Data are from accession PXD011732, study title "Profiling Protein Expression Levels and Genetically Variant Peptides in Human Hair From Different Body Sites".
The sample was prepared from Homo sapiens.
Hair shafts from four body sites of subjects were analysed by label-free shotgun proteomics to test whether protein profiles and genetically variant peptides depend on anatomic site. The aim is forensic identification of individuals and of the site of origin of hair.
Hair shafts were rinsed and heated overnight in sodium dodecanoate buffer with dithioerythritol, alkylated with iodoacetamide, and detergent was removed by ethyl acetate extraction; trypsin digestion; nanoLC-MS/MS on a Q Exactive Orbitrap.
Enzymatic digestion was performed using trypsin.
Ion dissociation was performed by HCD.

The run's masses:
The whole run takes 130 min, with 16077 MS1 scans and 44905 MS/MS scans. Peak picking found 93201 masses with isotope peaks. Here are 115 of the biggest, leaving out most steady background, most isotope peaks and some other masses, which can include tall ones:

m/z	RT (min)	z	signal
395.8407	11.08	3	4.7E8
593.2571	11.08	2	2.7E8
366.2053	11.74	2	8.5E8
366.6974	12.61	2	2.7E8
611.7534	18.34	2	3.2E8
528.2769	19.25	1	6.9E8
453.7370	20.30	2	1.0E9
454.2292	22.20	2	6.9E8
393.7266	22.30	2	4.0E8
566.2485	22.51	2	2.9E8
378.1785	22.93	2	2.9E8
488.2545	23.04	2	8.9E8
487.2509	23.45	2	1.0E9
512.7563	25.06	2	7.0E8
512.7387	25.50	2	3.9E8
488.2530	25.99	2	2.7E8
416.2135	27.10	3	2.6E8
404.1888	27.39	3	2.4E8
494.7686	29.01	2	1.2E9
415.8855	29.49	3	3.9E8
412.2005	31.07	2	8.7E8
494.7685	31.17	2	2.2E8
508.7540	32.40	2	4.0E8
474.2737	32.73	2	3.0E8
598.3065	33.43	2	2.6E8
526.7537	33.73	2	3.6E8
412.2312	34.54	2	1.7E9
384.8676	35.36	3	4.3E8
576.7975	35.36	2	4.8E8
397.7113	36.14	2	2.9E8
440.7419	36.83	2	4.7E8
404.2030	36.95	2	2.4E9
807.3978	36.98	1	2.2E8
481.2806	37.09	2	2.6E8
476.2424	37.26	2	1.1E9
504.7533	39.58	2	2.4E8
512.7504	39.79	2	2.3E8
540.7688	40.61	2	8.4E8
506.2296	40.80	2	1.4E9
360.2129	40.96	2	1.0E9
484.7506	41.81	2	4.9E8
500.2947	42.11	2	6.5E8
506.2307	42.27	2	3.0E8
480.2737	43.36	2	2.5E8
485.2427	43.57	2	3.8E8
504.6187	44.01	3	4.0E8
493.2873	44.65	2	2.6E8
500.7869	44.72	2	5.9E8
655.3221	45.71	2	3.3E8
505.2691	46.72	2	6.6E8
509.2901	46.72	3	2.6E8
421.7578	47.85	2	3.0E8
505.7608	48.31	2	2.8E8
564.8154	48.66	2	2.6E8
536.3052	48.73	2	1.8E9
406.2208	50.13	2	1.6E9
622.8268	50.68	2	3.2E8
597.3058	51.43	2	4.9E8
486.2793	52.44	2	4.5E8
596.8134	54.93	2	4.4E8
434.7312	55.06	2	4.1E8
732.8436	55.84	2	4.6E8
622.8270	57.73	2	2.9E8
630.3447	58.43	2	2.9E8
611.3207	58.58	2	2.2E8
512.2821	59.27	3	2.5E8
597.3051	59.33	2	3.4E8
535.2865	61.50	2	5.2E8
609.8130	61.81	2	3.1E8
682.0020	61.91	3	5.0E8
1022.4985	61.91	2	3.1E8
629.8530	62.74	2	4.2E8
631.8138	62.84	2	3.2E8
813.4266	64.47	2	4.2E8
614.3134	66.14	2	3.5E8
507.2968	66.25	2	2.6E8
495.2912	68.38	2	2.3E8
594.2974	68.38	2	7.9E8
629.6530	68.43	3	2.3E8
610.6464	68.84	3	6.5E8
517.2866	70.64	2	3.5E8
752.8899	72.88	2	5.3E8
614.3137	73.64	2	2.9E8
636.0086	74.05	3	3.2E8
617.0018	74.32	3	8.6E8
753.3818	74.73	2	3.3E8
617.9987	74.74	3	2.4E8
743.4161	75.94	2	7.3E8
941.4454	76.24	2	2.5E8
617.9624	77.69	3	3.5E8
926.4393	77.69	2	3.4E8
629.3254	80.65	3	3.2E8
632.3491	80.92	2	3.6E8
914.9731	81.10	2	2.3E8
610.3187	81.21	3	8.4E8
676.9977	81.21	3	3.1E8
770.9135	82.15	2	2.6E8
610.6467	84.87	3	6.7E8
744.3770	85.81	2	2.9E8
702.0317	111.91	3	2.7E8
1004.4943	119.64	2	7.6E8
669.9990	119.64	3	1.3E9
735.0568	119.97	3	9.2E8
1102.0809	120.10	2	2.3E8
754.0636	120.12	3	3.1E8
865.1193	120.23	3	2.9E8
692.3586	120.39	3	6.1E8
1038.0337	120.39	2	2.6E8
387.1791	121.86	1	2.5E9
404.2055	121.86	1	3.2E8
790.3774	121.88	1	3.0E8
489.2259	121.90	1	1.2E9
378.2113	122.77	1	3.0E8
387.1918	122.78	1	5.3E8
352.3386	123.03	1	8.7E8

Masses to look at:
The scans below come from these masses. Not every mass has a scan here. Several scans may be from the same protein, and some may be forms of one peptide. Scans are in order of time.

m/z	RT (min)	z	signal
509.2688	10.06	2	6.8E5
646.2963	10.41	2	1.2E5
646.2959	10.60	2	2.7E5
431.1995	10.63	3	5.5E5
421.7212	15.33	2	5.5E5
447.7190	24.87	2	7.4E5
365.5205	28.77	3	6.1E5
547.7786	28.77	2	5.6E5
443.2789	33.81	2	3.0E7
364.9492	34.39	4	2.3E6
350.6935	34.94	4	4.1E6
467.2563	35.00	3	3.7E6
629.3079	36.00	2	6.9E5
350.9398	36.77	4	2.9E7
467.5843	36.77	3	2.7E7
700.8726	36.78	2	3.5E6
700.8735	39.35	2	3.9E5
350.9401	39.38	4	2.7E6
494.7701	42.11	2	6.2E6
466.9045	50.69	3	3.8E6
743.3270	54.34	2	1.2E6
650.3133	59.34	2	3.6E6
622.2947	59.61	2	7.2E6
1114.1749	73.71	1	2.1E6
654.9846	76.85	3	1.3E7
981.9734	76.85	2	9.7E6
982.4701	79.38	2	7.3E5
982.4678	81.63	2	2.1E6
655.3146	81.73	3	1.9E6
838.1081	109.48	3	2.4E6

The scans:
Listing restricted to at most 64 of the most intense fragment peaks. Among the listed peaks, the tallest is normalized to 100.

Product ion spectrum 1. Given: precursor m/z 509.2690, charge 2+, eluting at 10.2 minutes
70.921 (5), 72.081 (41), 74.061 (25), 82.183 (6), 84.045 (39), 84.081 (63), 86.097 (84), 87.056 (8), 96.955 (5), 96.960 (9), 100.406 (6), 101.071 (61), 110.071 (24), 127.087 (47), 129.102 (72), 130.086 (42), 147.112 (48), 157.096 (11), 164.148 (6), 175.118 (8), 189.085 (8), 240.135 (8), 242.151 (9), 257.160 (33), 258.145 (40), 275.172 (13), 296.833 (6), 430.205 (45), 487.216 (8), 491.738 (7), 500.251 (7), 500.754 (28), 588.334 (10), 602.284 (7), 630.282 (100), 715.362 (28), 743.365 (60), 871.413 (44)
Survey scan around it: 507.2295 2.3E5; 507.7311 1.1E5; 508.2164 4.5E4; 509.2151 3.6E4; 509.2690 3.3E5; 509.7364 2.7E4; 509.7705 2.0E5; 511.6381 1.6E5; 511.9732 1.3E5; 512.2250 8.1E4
Assigned peaks:
147.112 y1
275.172 y2
588.334 y5
430.205 b4
630.282 b6
743.365 b7
129.102 y1-H2O
130.086 y1-NH3
257.160 y2-H2O
258.145 y2-NH3
602.284 a6
500.754 parent-NH3(2+)
242.151 internal-IQ
74.061 Imm-T
84.045 Imm-E-H2O
84.081 Imm-K-NH3
86.097 Imm-L/I
101.071 Imm-Q
What it could be:
#1 RTGN[Deamidated]AEIQK (high, 98%)

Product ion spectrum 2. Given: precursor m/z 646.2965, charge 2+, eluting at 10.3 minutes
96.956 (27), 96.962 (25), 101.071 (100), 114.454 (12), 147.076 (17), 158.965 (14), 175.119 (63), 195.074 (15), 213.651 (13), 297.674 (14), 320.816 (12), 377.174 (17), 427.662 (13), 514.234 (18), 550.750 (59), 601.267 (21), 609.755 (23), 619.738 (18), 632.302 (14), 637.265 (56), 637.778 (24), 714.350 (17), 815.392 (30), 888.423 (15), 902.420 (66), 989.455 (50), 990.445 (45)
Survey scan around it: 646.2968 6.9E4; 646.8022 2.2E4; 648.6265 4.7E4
Assigned peaks:
175.119 y1
377.174 y3
514.234 y4
601.267 y5
714.350 y6
815.392 y7
902.420 y8
989.455 y9
550.750 y10-NH3(2+)
147.076 a2
637.778 parent-NH3(2+)
101.071 Imm-Q
What it could be:
#1 SSQSSTLSHSN[Deamidated]R (high, 98%)

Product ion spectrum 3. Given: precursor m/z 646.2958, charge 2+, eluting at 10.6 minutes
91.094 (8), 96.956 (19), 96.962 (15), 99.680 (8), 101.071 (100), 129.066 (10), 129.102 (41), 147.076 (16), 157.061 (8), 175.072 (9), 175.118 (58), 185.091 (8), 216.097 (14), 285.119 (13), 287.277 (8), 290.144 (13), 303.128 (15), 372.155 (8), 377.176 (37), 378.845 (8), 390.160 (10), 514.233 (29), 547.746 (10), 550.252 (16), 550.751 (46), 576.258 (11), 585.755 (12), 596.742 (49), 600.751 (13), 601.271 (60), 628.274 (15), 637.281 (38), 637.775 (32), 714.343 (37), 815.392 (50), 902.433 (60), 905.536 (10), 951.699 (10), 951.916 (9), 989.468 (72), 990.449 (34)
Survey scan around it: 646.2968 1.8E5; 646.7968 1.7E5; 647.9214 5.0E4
The same precursor as scan 2 and at about the same time. The peaks in common include scan 2's y1, y3, y4, y5, y6, y7, y8 and y9.
Assigned peaks:
175.118 y1
290.144 y2
377.176 y3
514.233 y4
601.271 y5
714.343 y6
815.392 y7
902.433 y8
989.468 y9
175.072 b2
303.128 b3
390.160 b4
550.252 y10-H2O(2+)
550.751 y10-NH3(2+)
157.061 b2-H2O
285.119 b3-H2O
372.155 b4-H2O
147.076 a2
637.281 parent-H2O(2+)
637.775 parent-NH3(2+)
216.097 internal-SQ
101.071 Imm-Q
What it could be:
#1 SSQSSTLSHSN[Deamidated]R (high, 99%)

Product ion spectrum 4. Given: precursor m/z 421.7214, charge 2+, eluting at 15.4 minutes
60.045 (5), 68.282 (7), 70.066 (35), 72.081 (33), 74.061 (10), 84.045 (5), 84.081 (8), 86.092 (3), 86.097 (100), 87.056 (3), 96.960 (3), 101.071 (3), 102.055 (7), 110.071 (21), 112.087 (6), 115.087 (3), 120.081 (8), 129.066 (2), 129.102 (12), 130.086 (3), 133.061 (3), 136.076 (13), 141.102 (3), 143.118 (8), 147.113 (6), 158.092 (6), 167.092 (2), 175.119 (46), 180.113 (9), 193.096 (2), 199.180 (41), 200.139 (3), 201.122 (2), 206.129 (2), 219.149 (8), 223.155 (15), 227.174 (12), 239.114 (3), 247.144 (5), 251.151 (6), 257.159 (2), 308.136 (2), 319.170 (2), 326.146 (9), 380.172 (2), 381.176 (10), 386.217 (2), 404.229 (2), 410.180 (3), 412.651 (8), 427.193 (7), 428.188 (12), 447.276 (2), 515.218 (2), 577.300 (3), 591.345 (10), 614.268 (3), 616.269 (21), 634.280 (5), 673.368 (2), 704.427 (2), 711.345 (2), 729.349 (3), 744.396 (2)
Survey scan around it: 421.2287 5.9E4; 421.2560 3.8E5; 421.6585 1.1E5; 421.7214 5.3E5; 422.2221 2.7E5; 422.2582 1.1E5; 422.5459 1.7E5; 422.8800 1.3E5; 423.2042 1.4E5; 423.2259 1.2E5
Assigned peaks:
133.061 y1
428.188 y4
515.218 y5
616.269 y6
729.349 y7
227.174 b2
410.180 y4-H2O
711.345 y7-H2O
199.180 a2
308.136 internal-TSH-H2O
326.146 internal-TSH
427.193 internal-TSHT
60.045 Imm-S
74.061 Imm-T
86.097 Imm-L/I
87.056 Imm-N
110.071 Imm-H
What it could be:
#1 LLTSHTGN (medium, 70%)
#2 other (very low, 30%)

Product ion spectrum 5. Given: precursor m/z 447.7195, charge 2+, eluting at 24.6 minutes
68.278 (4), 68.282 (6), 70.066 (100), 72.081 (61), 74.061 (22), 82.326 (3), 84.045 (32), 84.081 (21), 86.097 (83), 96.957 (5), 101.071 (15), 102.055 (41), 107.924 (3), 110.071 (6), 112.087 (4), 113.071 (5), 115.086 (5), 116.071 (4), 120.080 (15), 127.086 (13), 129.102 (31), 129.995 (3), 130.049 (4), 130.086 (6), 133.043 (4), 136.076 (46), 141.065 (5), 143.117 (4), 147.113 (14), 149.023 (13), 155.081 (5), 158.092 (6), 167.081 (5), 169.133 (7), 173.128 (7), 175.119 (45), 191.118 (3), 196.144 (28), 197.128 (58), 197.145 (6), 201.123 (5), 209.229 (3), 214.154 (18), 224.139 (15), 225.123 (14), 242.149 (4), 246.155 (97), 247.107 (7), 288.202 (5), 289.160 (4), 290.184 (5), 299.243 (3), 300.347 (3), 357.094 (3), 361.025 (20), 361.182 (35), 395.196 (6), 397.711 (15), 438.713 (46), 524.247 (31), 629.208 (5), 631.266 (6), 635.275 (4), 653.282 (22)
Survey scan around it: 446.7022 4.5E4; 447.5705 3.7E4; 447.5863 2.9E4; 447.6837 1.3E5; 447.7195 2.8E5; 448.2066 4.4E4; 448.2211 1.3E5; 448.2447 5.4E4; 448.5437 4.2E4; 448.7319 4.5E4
Assigned peaks:
175.119 y1
246.155 y2
361.182 y3
524.247 y4
653.282 y5
242.149 b2
158.092 y1-NH3
635.275 y5-H2O
224.139 b2-H2O
225.123 b2-NH3
631.266 b5-H2O
101.071 a1
214.154 a2
438.713 parent-H2O(2+)
84.045 Imm-E-H2O
86.097 Imm-L/I
102.055 Imm-E
112.087 Imm-R-NH3
136.076 Imm-Y
What it could be:
#1 QLEYN[Deamidated]AR (high, 99%)

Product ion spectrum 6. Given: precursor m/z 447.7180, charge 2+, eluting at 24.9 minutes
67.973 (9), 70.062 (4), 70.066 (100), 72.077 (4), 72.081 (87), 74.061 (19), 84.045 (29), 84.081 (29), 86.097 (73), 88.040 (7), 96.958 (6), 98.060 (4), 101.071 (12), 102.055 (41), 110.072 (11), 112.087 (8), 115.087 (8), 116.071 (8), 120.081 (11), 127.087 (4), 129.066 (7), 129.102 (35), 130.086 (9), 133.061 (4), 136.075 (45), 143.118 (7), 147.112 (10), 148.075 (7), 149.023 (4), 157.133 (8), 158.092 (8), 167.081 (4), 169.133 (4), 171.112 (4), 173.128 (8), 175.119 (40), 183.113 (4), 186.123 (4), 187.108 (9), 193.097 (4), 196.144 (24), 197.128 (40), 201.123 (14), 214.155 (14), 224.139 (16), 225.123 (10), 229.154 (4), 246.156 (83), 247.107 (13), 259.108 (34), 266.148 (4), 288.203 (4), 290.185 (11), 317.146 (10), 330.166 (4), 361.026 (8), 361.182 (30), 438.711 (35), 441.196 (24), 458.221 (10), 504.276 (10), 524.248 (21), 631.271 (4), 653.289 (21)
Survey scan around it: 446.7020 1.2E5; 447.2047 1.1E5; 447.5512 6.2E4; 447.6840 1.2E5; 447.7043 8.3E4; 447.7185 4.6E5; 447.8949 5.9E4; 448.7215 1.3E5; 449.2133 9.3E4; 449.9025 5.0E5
Same precursor as scan 5 and at about the same time. Shared peaks include that scan's y1, y2, y3, y4 and y5.
Assigned peaks:
175.119 y1
246.156 y2
361.182 y3
524.248 y4
653.289 y5
158.092 y1-NH3
224.139 b2-H2O
225.123 b2-NH3
631.271 b5-H2O
101.071 a1
214.155 a2
438.711 parent-H2O(2+)
84.045 Imm-E-H2O
86.097 Imm-L/I
102.055 Imm-E
112.087 Imm-R-NH3
136.075 Imm-Y
What it could be:
#1 QLEYN[Deamidated]AR (high, 99%)

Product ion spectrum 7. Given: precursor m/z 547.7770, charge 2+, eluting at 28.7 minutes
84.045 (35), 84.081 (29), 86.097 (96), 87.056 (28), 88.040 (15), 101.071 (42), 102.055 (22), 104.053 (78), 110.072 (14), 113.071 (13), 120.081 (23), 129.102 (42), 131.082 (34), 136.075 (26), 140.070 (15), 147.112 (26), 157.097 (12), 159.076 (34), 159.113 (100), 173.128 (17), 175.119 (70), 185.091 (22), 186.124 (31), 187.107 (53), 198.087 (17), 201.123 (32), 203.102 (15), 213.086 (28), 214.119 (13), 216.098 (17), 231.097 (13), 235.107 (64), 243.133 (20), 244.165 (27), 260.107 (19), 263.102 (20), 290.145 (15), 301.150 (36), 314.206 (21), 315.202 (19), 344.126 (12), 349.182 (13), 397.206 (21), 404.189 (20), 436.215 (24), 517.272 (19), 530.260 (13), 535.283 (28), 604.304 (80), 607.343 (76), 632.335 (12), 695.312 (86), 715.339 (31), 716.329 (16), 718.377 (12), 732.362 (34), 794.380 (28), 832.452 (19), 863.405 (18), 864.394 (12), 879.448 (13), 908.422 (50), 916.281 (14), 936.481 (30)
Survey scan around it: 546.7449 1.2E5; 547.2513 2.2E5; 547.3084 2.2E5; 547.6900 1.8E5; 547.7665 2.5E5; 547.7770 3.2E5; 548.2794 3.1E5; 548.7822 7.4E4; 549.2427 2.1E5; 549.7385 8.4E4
Assigned peaks:
147.112 y1
397.206 y3
607.343 y5
879.448 y8
936.481 y9
159.076 b2
216.098 b3
129.102 y1-H2O
718.377 y6-NH3
198.087 b3-H2O
131.082 a2
84.045 Imm-Q-NH3
84.081 Imm-K-NH3
86.097 Imm-L/I
101.071 Imm-Q
136.075 Imm-Y
What it could be:
#1 ASGGSQPLSYK (high, 99%)

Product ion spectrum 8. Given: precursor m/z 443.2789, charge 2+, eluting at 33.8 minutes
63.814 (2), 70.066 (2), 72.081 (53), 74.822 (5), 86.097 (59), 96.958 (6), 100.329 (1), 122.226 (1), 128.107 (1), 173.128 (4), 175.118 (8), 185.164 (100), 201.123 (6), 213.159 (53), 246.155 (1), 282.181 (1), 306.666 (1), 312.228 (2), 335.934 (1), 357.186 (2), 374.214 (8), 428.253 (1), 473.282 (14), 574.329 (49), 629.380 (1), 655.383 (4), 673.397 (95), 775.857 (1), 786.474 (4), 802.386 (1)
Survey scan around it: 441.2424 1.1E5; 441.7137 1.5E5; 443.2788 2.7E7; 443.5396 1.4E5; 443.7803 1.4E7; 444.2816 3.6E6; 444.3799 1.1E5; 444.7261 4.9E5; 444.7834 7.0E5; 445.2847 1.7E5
Assigned peaks:
175.118 y1
246.155 y2
374.214 y3
473.282 y4
574.329 y5
673.397 y6
786.474 y7
213.159 b2
312.228 b3
357.186 y3-NH3
655.383 y6-H2O
185.164 a2
173.128 internal-VT-CO
201.123 internal-VT
72.081 Imm-V
86.097 Imm-L/I
What it could be:
#1 VIVTVQAR (high, 99%)

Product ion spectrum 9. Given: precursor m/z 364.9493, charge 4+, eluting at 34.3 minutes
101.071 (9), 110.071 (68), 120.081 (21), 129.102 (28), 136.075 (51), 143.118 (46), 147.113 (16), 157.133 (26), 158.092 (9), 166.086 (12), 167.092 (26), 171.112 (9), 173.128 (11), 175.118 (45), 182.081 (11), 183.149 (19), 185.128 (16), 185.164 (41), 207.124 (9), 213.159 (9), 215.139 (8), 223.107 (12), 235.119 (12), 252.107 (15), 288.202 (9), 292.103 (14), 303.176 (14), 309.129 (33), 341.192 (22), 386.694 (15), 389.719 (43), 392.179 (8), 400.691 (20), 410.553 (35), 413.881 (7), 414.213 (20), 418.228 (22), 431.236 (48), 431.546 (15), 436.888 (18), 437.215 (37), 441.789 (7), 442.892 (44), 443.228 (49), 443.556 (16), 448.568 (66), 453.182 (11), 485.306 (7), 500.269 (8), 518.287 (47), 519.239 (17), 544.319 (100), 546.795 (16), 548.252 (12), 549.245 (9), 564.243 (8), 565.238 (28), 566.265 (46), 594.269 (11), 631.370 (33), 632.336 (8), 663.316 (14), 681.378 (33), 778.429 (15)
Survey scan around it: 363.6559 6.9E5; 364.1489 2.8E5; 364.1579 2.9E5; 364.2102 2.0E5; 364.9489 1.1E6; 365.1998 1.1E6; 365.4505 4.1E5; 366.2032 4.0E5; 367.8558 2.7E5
Assigned peaks: nothing assigned
What it could be: no confident match

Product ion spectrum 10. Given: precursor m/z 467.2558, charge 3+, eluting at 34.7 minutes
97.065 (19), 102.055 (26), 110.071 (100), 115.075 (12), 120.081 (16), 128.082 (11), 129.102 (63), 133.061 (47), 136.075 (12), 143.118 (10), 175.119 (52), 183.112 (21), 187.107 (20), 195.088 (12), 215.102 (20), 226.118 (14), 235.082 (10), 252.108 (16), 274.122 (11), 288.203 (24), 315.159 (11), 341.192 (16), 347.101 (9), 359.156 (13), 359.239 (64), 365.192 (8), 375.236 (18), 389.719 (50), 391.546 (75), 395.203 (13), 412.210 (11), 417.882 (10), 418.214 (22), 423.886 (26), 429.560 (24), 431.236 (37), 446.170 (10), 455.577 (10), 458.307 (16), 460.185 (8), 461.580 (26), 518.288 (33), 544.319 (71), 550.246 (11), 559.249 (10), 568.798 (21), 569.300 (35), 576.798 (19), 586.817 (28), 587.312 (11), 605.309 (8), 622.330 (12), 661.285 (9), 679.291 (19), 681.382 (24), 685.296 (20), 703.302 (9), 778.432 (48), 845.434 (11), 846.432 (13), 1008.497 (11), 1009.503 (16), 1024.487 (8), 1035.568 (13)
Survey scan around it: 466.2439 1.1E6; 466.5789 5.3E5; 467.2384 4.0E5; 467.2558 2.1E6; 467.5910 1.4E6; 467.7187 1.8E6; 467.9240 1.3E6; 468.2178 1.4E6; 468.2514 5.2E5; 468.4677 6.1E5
Assigned peaks:
175.119 y1
431.236 y3
544.319 y4
681.382 y5
341.192 y5(2+)
778.432 y6
389.719 y6(2+)
1035.568 y9
518.288 y9(2+)
586.817 y10(2+)
391.546 y10(3+)
429.560 y11(3+)
365.192 b3
622.330 b6
605.309 b6-NH3
461.580 parent-NH3(3+)
395.203 internal-HGSL
110.071 Imm-H
What it could be:
#1 INHGSLPHLQQR (high, 99%)

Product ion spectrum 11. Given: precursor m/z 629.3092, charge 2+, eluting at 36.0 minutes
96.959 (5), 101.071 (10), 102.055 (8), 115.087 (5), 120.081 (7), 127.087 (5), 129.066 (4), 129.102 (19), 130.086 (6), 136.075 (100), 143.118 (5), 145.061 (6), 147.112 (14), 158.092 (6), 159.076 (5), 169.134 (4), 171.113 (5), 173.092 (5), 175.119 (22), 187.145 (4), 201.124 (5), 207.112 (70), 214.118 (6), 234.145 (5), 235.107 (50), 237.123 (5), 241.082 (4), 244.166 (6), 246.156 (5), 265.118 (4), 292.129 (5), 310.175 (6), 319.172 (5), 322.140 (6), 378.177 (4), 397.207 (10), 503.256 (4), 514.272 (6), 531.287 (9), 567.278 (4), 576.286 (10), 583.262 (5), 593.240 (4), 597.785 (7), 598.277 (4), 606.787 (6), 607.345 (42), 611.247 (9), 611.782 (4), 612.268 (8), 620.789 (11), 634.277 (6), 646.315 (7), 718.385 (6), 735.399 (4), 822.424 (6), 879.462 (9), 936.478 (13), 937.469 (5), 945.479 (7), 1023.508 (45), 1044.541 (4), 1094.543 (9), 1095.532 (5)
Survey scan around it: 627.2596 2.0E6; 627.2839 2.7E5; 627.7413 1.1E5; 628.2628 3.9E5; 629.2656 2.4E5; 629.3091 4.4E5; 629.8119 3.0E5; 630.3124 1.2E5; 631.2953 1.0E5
Compared with scan 7, this peptide measures about 163.06 Da heavier. Shared peaks include that scan's y1, y3, y5, y8 and y9. Shifted by that mass: that scan's b2 to 322.140 (b3 here).
Assigned peaks:
147.112 y1
310.175 y2
397.207 y3
607.345 y5
735.399 y6
822.424 y7
879.462 y8
936.478 y9
1023.508 y10
1094.543 y11
235.107 b2
322.140 b3
129.102 y1-H2O
130.086 y1-NH3
718.385 y6-NH3
503.256 y10-H2O(2+)
207.112 a2
620.789 parent-NH3(2+)
145.061 internal-SG
159.076 internal-AS
201.124 internal-LS
101.071 Imm-Q
136.075 Imm-Y
What it could be:
#1 YASGGSQPLSYK (high, 99%)

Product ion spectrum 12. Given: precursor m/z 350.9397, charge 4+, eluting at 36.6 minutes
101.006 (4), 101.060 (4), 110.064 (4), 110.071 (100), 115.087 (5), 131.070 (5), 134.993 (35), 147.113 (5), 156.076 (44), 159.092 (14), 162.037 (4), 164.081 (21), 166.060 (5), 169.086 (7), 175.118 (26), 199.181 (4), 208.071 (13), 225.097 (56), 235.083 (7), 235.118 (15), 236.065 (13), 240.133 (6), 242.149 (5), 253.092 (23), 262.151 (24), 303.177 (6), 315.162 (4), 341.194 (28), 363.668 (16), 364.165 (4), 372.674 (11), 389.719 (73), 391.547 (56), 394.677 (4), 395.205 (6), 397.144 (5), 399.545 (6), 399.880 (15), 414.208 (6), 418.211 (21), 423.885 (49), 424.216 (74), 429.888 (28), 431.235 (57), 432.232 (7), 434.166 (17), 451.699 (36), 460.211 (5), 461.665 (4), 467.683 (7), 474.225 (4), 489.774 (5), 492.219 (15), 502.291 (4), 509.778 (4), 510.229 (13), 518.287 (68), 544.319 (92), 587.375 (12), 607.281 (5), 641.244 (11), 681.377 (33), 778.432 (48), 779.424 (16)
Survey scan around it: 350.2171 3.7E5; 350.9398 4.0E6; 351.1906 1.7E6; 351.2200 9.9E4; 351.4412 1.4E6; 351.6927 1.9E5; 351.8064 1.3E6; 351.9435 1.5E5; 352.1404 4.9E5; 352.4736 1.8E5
Against scan 10, this peptide measures about 0.98 Da heavier. The peaks in common include scan 10's y3, y4, y5, y5(2+), y6, y6(2+), y9(2+) and y10(3+). Shifted by that mass, divided by the ion's charge: scan 10's y11(3+) to 429.888.
Assigned peaks:
175.118 y1
303.177 y2
431.235 y3
544.319 y4
681.377 y5
341.194 y5(2+)
778.432 y6
389.719 y6(2+)
489.774 y8(2+)
518.287 y9(2+)
391.547 y10(3+)
429.888 y11(3+)
510.229 b5
414.208 y3-NH3
509.778 y9-NH3(2+)
492.219 b5-H2O
225.097 internal-N[Deamidated]H-CO
235.118 internal-PH
242.149 internal-LQ
253.092 internal-N[Deamidated]H
395.205 internal-HGSL
397.144 internal-N[Deamidated]HGS
110.071 Imm-H
What it could be:
#1 IN[Deamidated]HGSLPHLQQR (fairly high, 95%)

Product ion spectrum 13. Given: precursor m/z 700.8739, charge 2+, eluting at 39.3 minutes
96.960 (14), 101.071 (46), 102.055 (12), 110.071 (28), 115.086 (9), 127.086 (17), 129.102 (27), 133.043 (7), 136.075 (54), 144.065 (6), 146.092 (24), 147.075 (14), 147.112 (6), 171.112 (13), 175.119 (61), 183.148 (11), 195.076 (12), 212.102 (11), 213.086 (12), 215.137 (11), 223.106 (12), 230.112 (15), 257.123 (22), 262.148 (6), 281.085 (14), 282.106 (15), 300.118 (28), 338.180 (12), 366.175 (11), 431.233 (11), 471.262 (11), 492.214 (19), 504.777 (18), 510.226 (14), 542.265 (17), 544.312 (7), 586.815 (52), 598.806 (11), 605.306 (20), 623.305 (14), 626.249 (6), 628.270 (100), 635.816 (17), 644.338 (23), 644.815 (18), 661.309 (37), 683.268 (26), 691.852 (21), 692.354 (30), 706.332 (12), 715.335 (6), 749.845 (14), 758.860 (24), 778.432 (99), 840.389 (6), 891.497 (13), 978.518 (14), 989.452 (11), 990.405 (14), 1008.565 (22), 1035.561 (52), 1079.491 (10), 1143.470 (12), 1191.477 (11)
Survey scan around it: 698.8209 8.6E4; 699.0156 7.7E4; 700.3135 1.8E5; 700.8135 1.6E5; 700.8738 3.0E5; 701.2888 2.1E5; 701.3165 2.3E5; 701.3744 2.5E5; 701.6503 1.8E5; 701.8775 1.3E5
Same neutral mass as scan 12, in a different charge state, but 3 min later. Recurring here: scan 12's b5, y1, y3, y4 and y6.
Assigned peaks:
175.119 y1
431.233 y3
544.312 y4
778.432 y6
891.497 y7
1035.561 y9
586.815 y10(2+)
644.338 y11(2+)
366.175 b3
510.226 b5
623.305 b6
635.816 y11-NH3(2+)
492.214 b5-H2O
605.306 b6-H2O
840.389 b8-NH3
338.180 a3
691.852 parent-H2O(2+)
692.354 parent-NH3(2+)
101.071 Imm-Q
110.071 Imm-H
What it could be:
#1 IN[Deamidated]HGSLPHLQQR (high, 99%)

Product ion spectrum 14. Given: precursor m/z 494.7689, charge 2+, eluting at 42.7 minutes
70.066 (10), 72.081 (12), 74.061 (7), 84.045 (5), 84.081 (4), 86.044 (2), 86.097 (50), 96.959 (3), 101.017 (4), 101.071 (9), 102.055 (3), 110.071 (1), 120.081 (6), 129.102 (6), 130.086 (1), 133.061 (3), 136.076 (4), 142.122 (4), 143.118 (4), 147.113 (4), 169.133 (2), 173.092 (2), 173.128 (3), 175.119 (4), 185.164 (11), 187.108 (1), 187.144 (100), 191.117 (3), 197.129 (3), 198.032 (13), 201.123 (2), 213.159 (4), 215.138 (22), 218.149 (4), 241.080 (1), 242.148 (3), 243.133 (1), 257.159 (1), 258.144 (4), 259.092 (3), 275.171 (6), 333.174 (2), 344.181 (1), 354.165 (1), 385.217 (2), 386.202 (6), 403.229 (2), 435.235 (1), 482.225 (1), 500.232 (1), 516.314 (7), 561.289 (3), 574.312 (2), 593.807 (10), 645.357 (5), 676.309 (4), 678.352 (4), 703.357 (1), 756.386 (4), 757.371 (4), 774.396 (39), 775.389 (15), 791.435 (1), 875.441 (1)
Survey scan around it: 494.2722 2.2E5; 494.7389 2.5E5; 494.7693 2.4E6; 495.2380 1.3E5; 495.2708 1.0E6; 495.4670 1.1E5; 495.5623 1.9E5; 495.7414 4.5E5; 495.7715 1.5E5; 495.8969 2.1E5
Assigned peaks:
147.113 y1
275.171 y2
403.229 y3
516.314 y4
645.357 y5
774.396 y6
215.138 b2
344.181 b3
129.102 y1-H2O
130.086 y1-NH3
257.159 y2-H2O
258.144 y2-NH3
385.217 y3-H2O
386.202 y3-NH3
756.386 y6-H2O
757.371 y6-NH3
435.235 y7-H2O(2+)
197.129 b2-H2O
74.061 a1
187.144 a2
241.080 internal-EE-H2O
242.148 internal-LQ
243.133 internal-IE
259.092 internal-EE
500.232 internal-EELQ
84.045 Imm-E-H2O
84.081 Imm-K-NH3
86.097 Imm-L/I
101.071 Imm-Q
102.055 Imm-E
What it could be:
#1 TIEELQQK (fairly high, 90%)

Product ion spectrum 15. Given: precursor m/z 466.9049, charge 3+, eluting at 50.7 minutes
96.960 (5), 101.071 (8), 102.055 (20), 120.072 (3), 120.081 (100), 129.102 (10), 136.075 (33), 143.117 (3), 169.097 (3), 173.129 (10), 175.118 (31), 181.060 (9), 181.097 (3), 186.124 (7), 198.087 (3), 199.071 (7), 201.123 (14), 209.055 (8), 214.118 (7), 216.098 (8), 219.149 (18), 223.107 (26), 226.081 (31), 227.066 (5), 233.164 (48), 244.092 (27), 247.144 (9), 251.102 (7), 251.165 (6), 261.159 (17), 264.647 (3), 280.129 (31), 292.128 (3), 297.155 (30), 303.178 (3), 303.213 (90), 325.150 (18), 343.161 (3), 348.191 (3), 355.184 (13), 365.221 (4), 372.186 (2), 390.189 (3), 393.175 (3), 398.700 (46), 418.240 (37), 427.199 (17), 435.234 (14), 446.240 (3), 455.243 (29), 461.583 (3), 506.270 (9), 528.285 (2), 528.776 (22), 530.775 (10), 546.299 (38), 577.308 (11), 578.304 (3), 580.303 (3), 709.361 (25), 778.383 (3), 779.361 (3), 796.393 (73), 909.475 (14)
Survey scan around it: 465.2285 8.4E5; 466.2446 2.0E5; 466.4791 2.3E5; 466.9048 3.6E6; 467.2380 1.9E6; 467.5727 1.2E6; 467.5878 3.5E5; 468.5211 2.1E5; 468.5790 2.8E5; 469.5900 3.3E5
Assigned peaks:
175.118 y1
303.213 y2
418.240 y3
546.299 y4
709.361 y5
355.184 y5(2+)
796.393 y6
398.700 y6(2+)
909.475 y7
455.243 y7(2+)
528.776 y8(2+)
578.304 y9(2+)
244.092 b2
343.161 b3
528.285 y4-H2O
264.647 y4-H2O(2+)
778.383 y6-H2O
779.361 y6-NH3
390.189 y6-NH3(2+)
446.240 y7-H2O(2+)
226.081 b2-H2O
227.066 b2-NH3
325.150 b3-H2O
102.055 a1
216.098 a2
173.129 internal-LS-CO
186.124 internal-NV-CO
201.123 internal-LS
214.118 internal-NV
219.149 internal-VF-CO
223.107 internal-SY-CO
233.164 internal-FL-CO
247.144 internal-VF
251.102 internal-SY
261.159 internal-FL
292.128 internal-YQ
348.191 internal-FLS
372.186 internal-QDK
101.071 Imm-Q
120.081 Imm-F
136.075 Imm-Y
What it could be:
#1 ENVFLSYQDKR (high, 99%)

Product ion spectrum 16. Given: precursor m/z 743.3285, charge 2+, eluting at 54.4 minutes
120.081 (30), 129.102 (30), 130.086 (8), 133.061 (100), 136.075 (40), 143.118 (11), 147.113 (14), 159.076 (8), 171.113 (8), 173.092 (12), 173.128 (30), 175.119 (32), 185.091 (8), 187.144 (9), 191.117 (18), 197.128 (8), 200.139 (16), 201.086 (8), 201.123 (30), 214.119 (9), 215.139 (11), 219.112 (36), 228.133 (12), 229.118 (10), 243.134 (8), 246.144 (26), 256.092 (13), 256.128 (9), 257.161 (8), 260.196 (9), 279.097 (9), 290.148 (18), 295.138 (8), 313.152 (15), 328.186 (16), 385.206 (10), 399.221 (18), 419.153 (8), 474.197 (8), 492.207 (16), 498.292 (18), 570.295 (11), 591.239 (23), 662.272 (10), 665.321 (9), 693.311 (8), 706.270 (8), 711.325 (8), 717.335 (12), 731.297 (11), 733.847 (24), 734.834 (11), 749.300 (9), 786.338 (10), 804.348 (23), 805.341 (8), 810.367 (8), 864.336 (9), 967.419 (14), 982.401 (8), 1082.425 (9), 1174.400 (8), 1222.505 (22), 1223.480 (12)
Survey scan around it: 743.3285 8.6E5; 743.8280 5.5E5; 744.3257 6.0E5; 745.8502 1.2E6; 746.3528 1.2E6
Assigned peaks:
133.061 y1
246.144 y2
810.367 y7
219.112 b2
290.148 b3
492.207 b5
804.348 b8
967.419 b9
228.133 y2-H2O
229.118 y2-NH3
474.197 b5-H2O
786.338 b8-H2O
1222.505 b12-H2O
1223.480 b12-NH3
191.117 a2
159.076 internal-AS
173.128 internal-SI-CO
185.091 internal-PS
201.123 internal-SI
279.097 internal-YD
295.138 internal-PSQ-H2O
313.152 internal-PSQ
591.239 internal-PSQYD
662.272 internal-PSQYDA
120.081 Imm-F
136.075 Imm-Y
What it could be:
#1 FAASDPSQYDASIN (high, 99%)

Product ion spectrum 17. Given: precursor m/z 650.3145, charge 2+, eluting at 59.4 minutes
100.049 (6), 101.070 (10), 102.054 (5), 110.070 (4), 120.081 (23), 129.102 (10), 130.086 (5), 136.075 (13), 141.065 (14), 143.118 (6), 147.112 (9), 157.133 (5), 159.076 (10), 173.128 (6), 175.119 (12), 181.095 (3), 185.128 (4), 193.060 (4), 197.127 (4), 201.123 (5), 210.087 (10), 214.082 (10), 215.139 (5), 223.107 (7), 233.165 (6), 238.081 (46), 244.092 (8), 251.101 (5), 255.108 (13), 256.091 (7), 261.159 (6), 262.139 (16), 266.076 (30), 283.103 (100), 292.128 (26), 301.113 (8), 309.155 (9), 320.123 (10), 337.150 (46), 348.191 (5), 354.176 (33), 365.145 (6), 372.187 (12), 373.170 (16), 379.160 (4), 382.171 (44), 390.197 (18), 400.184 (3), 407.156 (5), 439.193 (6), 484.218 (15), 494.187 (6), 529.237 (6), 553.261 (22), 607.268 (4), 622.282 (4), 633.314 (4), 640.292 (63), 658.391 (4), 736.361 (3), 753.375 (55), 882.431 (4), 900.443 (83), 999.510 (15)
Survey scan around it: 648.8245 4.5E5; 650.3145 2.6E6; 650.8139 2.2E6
Assigned peaks:
147.112 y1
262.139 y2
390.197 y3
553.261 y4
640.292 y5
753.375 y6
900.443 y7
999.510 y8
301.113 b2
400.184 b3
129.102 y1-H2O
130.086 y1-NH3
373.170 y3-NH3
622.282 y5-H2O
882.431 y7-H2O
283.103 b2-H2O
382.171 b3-H2O
529.237 b4-H2O
159.076 a1
372.187 a3
173.128 internal-LS-CO
201.123 internal-LS
223.107 internal-SY-CO
233.165 internal-FL-CO
244.092 internal-QD
251.101 internal-SY
261.159 internal-FL
292.128 internal-YQ
348.191 internal-FLS
379.160 internal-SYQ
407.156 internal-YQD
494.187 internal-SYQD
101.070 Imm-Q
120.081 Imm-F
136.075 Imm-Y
What it could be:
#1 E[Carbamidomethyl]NVFLSYQDK (low, 50%)
#2 [Carbamidomethyl]-ENVFLSYQDK (very low, 10%)
#3 other (low, 40%)
The peaks do not settle the modification site.

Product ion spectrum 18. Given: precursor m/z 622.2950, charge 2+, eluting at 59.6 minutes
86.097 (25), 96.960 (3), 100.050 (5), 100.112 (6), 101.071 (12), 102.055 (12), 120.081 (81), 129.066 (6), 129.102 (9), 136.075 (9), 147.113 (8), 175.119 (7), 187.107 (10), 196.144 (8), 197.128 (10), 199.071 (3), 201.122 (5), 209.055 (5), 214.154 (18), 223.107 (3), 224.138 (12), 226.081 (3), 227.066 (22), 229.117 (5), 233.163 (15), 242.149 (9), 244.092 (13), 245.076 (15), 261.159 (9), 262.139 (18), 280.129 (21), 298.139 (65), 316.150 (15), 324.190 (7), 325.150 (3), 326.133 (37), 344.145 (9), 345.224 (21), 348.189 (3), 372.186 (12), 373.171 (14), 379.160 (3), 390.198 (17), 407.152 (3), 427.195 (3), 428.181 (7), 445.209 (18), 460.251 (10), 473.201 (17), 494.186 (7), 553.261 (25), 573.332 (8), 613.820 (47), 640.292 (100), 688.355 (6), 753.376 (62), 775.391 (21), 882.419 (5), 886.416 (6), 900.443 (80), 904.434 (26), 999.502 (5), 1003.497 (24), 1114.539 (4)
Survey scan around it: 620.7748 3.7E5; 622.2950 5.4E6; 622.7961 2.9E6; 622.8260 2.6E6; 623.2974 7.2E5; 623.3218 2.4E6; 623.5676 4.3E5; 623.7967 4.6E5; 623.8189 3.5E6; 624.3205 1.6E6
Assigned peaks:
147.113 y1
262.139 y2
390.198 y3
553.261 y4
640.292 y5
753.376 y6
900.443 y7
999.502 y8
1114.539 y9
245.076 b2
344.145 b3
129.102 y1-H2O
372.186 y3-H2O
373.171 y3-NH3
227.066 b2-H2O
326.133 b3-H2O
473.201 b4-H2O
102.055 a1
316.150 a3
201.122 internal-LS
233.163 internal-FL-CO
244.092 internal-QD
261.159 internal-FL
348.189 internal-FLS
379.160 internal-SYQ
407.152 internal-YQD
494.186 internal-SYQD
86.097 Imm-L/I
101.071 Imm-Q
120.081 Imm-F
136.075 Imm-Y
What it could be:
#1 EN[Deamidated]VFLSYQDK (high, 98%)

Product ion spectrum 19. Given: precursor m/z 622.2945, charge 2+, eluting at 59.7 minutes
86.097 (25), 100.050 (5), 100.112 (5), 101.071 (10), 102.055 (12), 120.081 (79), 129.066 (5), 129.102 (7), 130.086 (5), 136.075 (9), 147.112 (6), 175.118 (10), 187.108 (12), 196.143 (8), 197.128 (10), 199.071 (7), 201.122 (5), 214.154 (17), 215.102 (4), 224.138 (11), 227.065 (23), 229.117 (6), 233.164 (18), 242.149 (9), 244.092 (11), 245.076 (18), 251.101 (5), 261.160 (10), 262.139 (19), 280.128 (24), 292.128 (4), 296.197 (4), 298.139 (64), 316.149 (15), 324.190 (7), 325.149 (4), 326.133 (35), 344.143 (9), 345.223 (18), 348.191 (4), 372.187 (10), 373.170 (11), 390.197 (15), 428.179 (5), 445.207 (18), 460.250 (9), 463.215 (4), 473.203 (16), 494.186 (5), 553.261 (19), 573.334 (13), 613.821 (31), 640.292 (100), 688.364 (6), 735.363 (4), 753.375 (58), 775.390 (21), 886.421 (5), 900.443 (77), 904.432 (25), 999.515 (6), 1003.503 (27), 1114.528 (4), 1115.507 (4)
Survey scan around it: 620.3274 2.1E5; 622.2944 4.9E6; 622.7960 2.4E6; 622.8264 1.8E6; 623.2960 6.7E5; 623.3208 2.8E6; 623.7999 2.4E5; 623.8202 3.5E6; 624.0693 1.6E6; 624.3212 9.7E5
The same precursor as scan 18 and at about the same time. Recurring here: that scan's y2, y3, y4, y5, y6, y7, y8 and y9.
Assigned peaks:
147.112 y1
262.139 y2
390.197 y3
553.261 y4
640.292 y5
753.375 y6
900.443 y7
999.515 y8
1114.528 y9
245.076 b2
344.143 b3
129.102 y1-H2O
130.086 y1-NH3
372.187 y3-H2O
373.170 y3-NH3
735.363 y6-H2O
227.065 b2-H2O
326.133 b3-H2O
473.203 b4-H2O
102.055 a1
316.149 a3
187.108 internal-N[Deamidated]V-CO
201.122 internal-LS
215.102 internal-N[Deamidated]V
233.164 internal-FL-CO
244.092 internal-QD
251.101 internal-SY
261.160 internal-FL
292.128 internal-YQ
348.191 internal-FLS
494.186 internal-SYQD
86.097 Imm-L/I
101.071 Imm-Q
120.081 Imm-F
136.075 Imm-Y
What it could be:
#1 EN[Deamidated]VFLSYQDK (high, 98%)

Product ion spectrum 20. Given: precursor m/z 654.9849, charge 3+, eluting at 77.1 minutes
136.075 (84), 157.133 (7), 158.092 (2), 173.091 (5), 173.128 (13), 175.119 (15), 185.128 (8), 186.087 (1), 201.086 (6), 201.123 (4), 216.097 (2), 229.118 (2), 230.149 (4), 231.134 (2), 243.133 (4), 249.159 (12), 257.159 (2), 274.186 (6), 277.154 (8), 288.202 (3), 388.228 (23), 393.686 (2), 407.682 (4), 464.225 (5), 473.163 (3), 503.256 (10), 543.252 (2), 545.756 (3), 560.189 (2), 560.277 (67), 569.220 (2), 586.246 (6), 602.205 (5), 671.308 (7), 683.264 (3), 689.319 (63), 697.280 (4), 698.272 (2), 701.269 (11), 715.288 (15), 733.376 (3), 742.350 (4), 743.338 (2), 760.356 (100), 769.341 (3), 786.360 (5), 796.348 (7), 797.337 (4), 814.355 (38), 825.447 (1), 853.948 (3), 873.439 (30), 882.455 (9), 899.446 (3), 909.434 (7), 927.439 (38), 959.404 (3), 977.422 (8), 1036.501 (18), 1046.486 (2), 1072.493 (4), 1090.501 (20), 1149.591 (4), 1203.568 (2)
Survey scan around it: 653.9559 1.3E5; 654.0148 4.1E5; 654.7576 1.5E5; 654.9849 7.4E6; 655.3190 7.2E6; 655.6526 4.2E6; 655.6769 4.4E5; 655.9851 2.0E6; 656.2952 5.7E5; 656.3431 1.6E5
Assigned peaks:
175.119 y1
274.186 y2
388.228 y3
503.256 y4
560.277 y5
689.319 y6
760.356 y7
873.439 y8
1036.501 y9
1149.591 y10
229.118 b2
586.246 b6
715.288 b7
814.355 b8
927.439 b9
1090.501 b10
158.092 y1-NH3
257.159 y2-NH3
543.252 y5-NH3
671.308 y6-H2O
742.350 y7-H2O
569.220 b6-NH3
697.280 b7-H2O
796.348 b8-H2O
909.434 b9-H2O
1072.493 b10-H2O
201.123 a2
786.360 a8
899.446 a9
157.133 internal-LA-CO
173.091 internal-AE-CO
185.128 internal-LA
186.087 internal-GQ
201.086 internal-AE
249.159 internal-LY-CO
277.154 internal-LY
136.075 Imm-Y
What it could be:
#1 IN[Deamidated]GDGQEVLYLAEGDNVR (high, 98%)

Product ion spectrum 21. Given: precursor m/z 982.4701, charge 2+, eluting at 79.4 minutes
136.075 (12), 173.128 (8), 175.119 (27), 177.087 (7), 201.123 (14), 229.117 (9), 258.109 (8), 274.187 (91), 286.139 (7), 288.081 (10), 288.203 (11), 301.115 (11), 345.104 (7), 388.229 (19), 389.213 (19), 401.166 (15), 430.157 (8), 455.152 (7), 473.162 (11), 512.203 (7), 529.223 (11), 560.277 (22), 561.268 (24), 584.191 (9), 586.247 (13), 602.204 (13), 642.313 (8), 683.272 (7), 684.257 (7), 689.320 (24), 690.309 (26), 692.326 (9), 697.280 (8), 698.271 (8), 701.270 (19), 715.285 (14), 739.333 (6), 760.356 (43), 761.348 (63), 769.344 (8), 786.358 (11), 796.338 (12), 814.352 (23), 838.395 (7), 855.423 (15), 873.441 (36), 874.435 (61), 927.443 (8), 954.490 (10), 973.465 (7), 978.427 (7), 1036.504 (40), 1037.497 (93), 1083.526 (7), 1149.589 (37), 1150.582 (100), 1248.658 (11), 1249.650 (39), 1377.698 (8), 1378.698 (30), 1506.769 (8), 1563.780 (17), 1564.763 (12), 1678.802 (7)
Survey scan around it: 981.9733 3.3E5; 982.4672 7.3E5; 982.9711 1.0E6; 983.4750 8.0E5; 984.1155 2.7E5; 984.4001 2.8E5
Compared with scan 20, the neutral mass is about 0.99 Da heavier. Recurring here: that scan's b2, b6, b7, b8, b9, y1 and y2. Moved by the same mass: scan 20's y3 to 389.213, y5 to 561.268, y6 to 690.309, y7 to 761.348, y8 to 874.435.
Assigned peaks:
175.119 y1
274.187 y2
389.213 y3
561.268 y5
690.309 y6
761.348 y7
874.435 y8
1037.497 y9
1150.582 y10
1249.650 y11
1378.698 y12
1506.769 y13
1563.780 y14
1678.802 y15
229.117 b2
286.139 b3
401.166 b4
586.247 b6
715.285 b7
814.352 b8
927.443 b9
697.280 b7-H2O
698.271 b7-NH3
796.338 b8-H2O
201.123 a2
973.465 parent-H2O(2+)
258.109 internal-QE
301.115 internal-DGQ
345.104 internal-N[Deamidated]GDG
430.157 internal-DGQE
136.075 Imm-Y
What it could be:
#1 IN[Deamidated]GDGQEVLYLAEGDN[Deamidated]VR (fairly high, 90%)

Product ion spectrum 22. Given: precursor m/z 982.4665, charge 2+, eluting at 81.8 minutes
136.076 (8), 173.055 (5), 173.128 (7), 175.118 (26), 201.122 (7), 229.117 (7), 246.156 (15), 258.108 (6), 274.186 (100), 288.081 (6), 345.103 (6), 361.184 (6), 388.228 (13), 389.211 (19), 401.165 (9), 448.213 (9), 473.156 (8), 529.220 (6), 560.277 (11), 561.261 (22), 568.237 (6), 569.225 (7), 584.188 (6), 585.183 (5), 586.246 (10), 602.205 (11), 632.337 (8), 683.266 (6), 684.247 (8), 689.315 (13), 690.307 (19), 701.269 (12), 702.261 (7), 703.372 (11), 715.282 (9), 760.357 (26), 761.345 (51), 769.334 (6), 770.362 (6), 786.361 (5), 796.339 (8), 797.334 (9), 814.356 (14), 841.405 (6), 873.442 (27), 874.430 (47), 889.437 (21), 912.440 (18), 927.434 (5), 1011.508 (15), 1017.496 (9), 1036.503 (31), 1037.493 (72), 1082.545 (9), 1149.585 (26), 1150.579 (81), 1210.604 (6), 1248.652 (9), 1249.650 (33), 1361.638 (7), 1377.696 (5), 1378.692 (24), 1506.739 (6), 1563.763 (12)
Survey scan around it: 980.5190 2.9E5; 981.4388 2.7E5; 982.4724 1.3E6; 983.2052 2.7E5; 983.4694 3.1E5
The same precursor as scan 21, but 2 min later. Shared peaks include scan 21's y7, y8, y9, y10, y11, y12, y13 and y14.
Assigned peaks:
175.118 y1
274.186 y2
389.211 y3
561.261 y5
690.307 y6
761.345 y7
874.430 y8
1037.493 y9
1150.579 y10
1249.650 y11
1378.692 y12
1506.739 y13
1563.763 y14
229.117 b2
401.165 b4
586.246 b6
715.282 b7
814.356 b8
927.434 b9
1361.638 y12-NH3
568.237 b6-H2O
569.225 b6-NH3
796.339 b8-H2O
797.334 b8-NH3
201.122 a2
786.361 a8
173.055 internal-N[Deamidated]G
258.108 internal-QE
288.081 internal-N[Deamidated]GD
345.103 internal-N[Deamidated]GDG
136.076 Imm-Y
What it could be:
#1 IN[Deamidated]GDGQEVLYLAEGDN[Deamidated]VR (high, 98%)

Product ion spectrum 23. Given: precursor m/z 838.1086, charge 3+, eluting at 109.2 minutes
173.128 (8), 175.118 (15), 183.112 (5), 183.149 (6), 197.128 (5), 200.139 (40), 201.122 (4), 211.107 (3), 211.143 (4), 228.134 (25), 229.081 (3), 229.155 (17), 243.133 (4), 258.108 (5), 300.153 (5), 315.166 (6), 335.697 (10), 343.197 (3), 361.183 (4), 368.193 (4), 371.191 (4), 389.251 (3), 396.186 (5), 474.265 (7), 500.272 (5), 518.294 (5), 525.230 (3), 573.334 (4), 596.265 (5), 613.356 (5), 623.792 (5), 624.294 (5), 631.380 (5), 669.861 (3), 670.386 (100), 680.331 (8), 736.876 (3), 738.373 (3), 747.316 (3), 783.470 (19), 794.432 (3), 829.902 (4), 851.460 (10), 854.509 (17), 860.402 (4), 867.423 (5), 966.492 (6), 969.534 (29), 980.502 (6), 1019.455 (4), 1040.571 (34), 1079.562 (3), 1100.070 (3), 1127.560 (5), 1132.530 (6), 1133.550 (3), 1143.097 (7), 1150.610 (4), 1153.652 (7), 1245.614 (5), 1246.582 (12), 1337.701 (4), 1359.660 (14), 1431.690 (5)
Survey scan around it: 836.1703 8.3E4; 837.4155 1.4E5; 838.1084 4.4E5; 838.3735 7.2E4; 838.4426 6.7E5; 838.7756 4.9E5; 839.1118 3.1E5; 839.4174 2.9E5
Assigned peaks:
175.118 y1
361.183 y3
474.265 y4
573.334 y5
670.386 y6
335.697 y6(2+)
783.470 y7
854.509 y8
969.534 y9
1040.571 y10
1153.652 y11
1143.097 y21(2+)
228.134 b2
315.166 b3
747.316 b7
860.402 b8
1246.582 b11
623.792 b11(2+)
1359.660 b12
680.331 b12(2+)
736.876 b13(2+)
829.902 b15(2+)
211.107 b2-NH3
200.139 a2
173.128 internal-LS-CO
183.112 internal-LS-H2O
183.149 internal-LP-CO
197.128 internal-PV
201.122 internal-LS
211.143 internal-LP
243.133 internal-EL
258.108 internal-ADA
300.153 internal-IAD
371.191 internal-IADA
500.272 internal-ELKE
624.294 b11(2+) M+1
What it could be:
#1 NLSSTDELKEELIADALPVLADR (high, 99%)

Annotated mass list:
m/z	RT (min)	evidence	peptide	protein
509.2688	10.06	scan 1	RTGN[Deamidated]AEIQK	PKP1
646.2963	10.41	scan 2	SSQSSTLSHSN[Deamidated]R	PKP1
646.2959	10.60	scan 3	SSQSSTLSHSN[Deamidated]R	PKP1
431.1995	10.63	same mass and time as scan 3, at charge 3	SSQSSTLSHSN[Deamidated]R	PKP1
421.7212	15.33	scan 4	LLTSHTGN (uncertain)	PKP1, if the peptide is right
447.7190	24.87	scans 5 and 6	QLEYN[Deamidated]AR	PKP1
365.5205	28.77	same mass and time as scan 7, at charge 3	ASGGSQPLSYK	VSIG8
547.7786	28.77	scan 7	ASGGSQPLSYK	VSIG8
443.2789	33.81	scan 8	VIVTVQAR	VSIG8
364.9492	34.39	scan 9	unknown	-
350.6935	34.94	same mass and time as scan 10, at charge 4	INHGSLPHLQQR	VSIG8
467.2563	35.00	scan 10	INHGSLPHLQQR	VSIG8
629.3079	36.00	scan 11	YASGGSQPLSYK	VSIG8
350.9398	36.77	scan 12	IN[Deamidated]HGSLPHLQQR	VSIG8
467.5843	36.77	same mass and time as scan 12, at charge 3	IN[Deamidated]HGSLPHLQQR	VSIG8
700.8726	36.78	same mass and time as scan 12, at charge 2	IN[Deamidated]HGSLPHLQQR	VSIG8
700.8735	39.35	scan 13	IN[Deamidated]HGSLPHLQQR	VSIG8
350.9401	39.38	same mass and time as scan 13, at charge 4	IN[Deamidated]HGSLPHLQQR	VSIG8
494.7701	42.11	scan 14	TIEELQQK	KRT33B (or a close relative)
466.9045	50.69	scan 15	ENVFLSYQDKR	VSIG8
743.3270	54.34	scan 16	FAASDPSQYDASIN	VSIG8
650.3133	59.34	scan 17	E[Carbamidomethyl]NVFLSYQDK (uncertain)	VSIG8, if the peptide is right
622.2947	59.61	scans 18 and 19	EN[Deamidated]VFLSYQDK	VSIG8
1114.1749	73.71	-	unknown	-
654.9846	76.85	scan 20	IN[Deamidated]GDGQEVLYLAEGDNVR	VSIG8
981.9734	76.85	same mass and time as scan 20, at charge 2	IN[Deamidated]GDGQEVLYLAEGDNVR	VSIG8
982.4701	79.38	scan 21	IN[Deamidated]GDGQEVLYLAEGDN[Deamidated]VR	VSIG8
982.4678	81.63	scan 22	IN[Deamidated]GDGQEVLYLAEGDN[Deamidated]VR	VSIG8
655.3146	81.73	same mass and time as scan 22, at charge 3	IN[Deamidated]GDGQEVLYLAEGDN[Deamidated]VR	VSIG8
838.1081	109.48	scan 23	NLSSTDELKEELIADALPVLADR	PKP1

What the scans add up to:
- Scans 1, 2, 3, 5, 6 and 23: 4 peptides of Plakophilin-1 (PKP1, Q13835). These scans cover residues 56-67, 340-348, 356-378 and 496-502 of its 747 residues. Scan 4 may belong here too.
- Scans 7, 8, 10, 11, 12, 13, 15, 16, 18, 19, 20, 21 and 22: 8 peptides of V-set and immunoglobulin domain-containing protein 8 (VSIG8, P0DPA2). These scans cover residues 24-41, 74-96, 99-112, 138-145 and 168-179 of its 414 residues. Scan 17 may belong here too.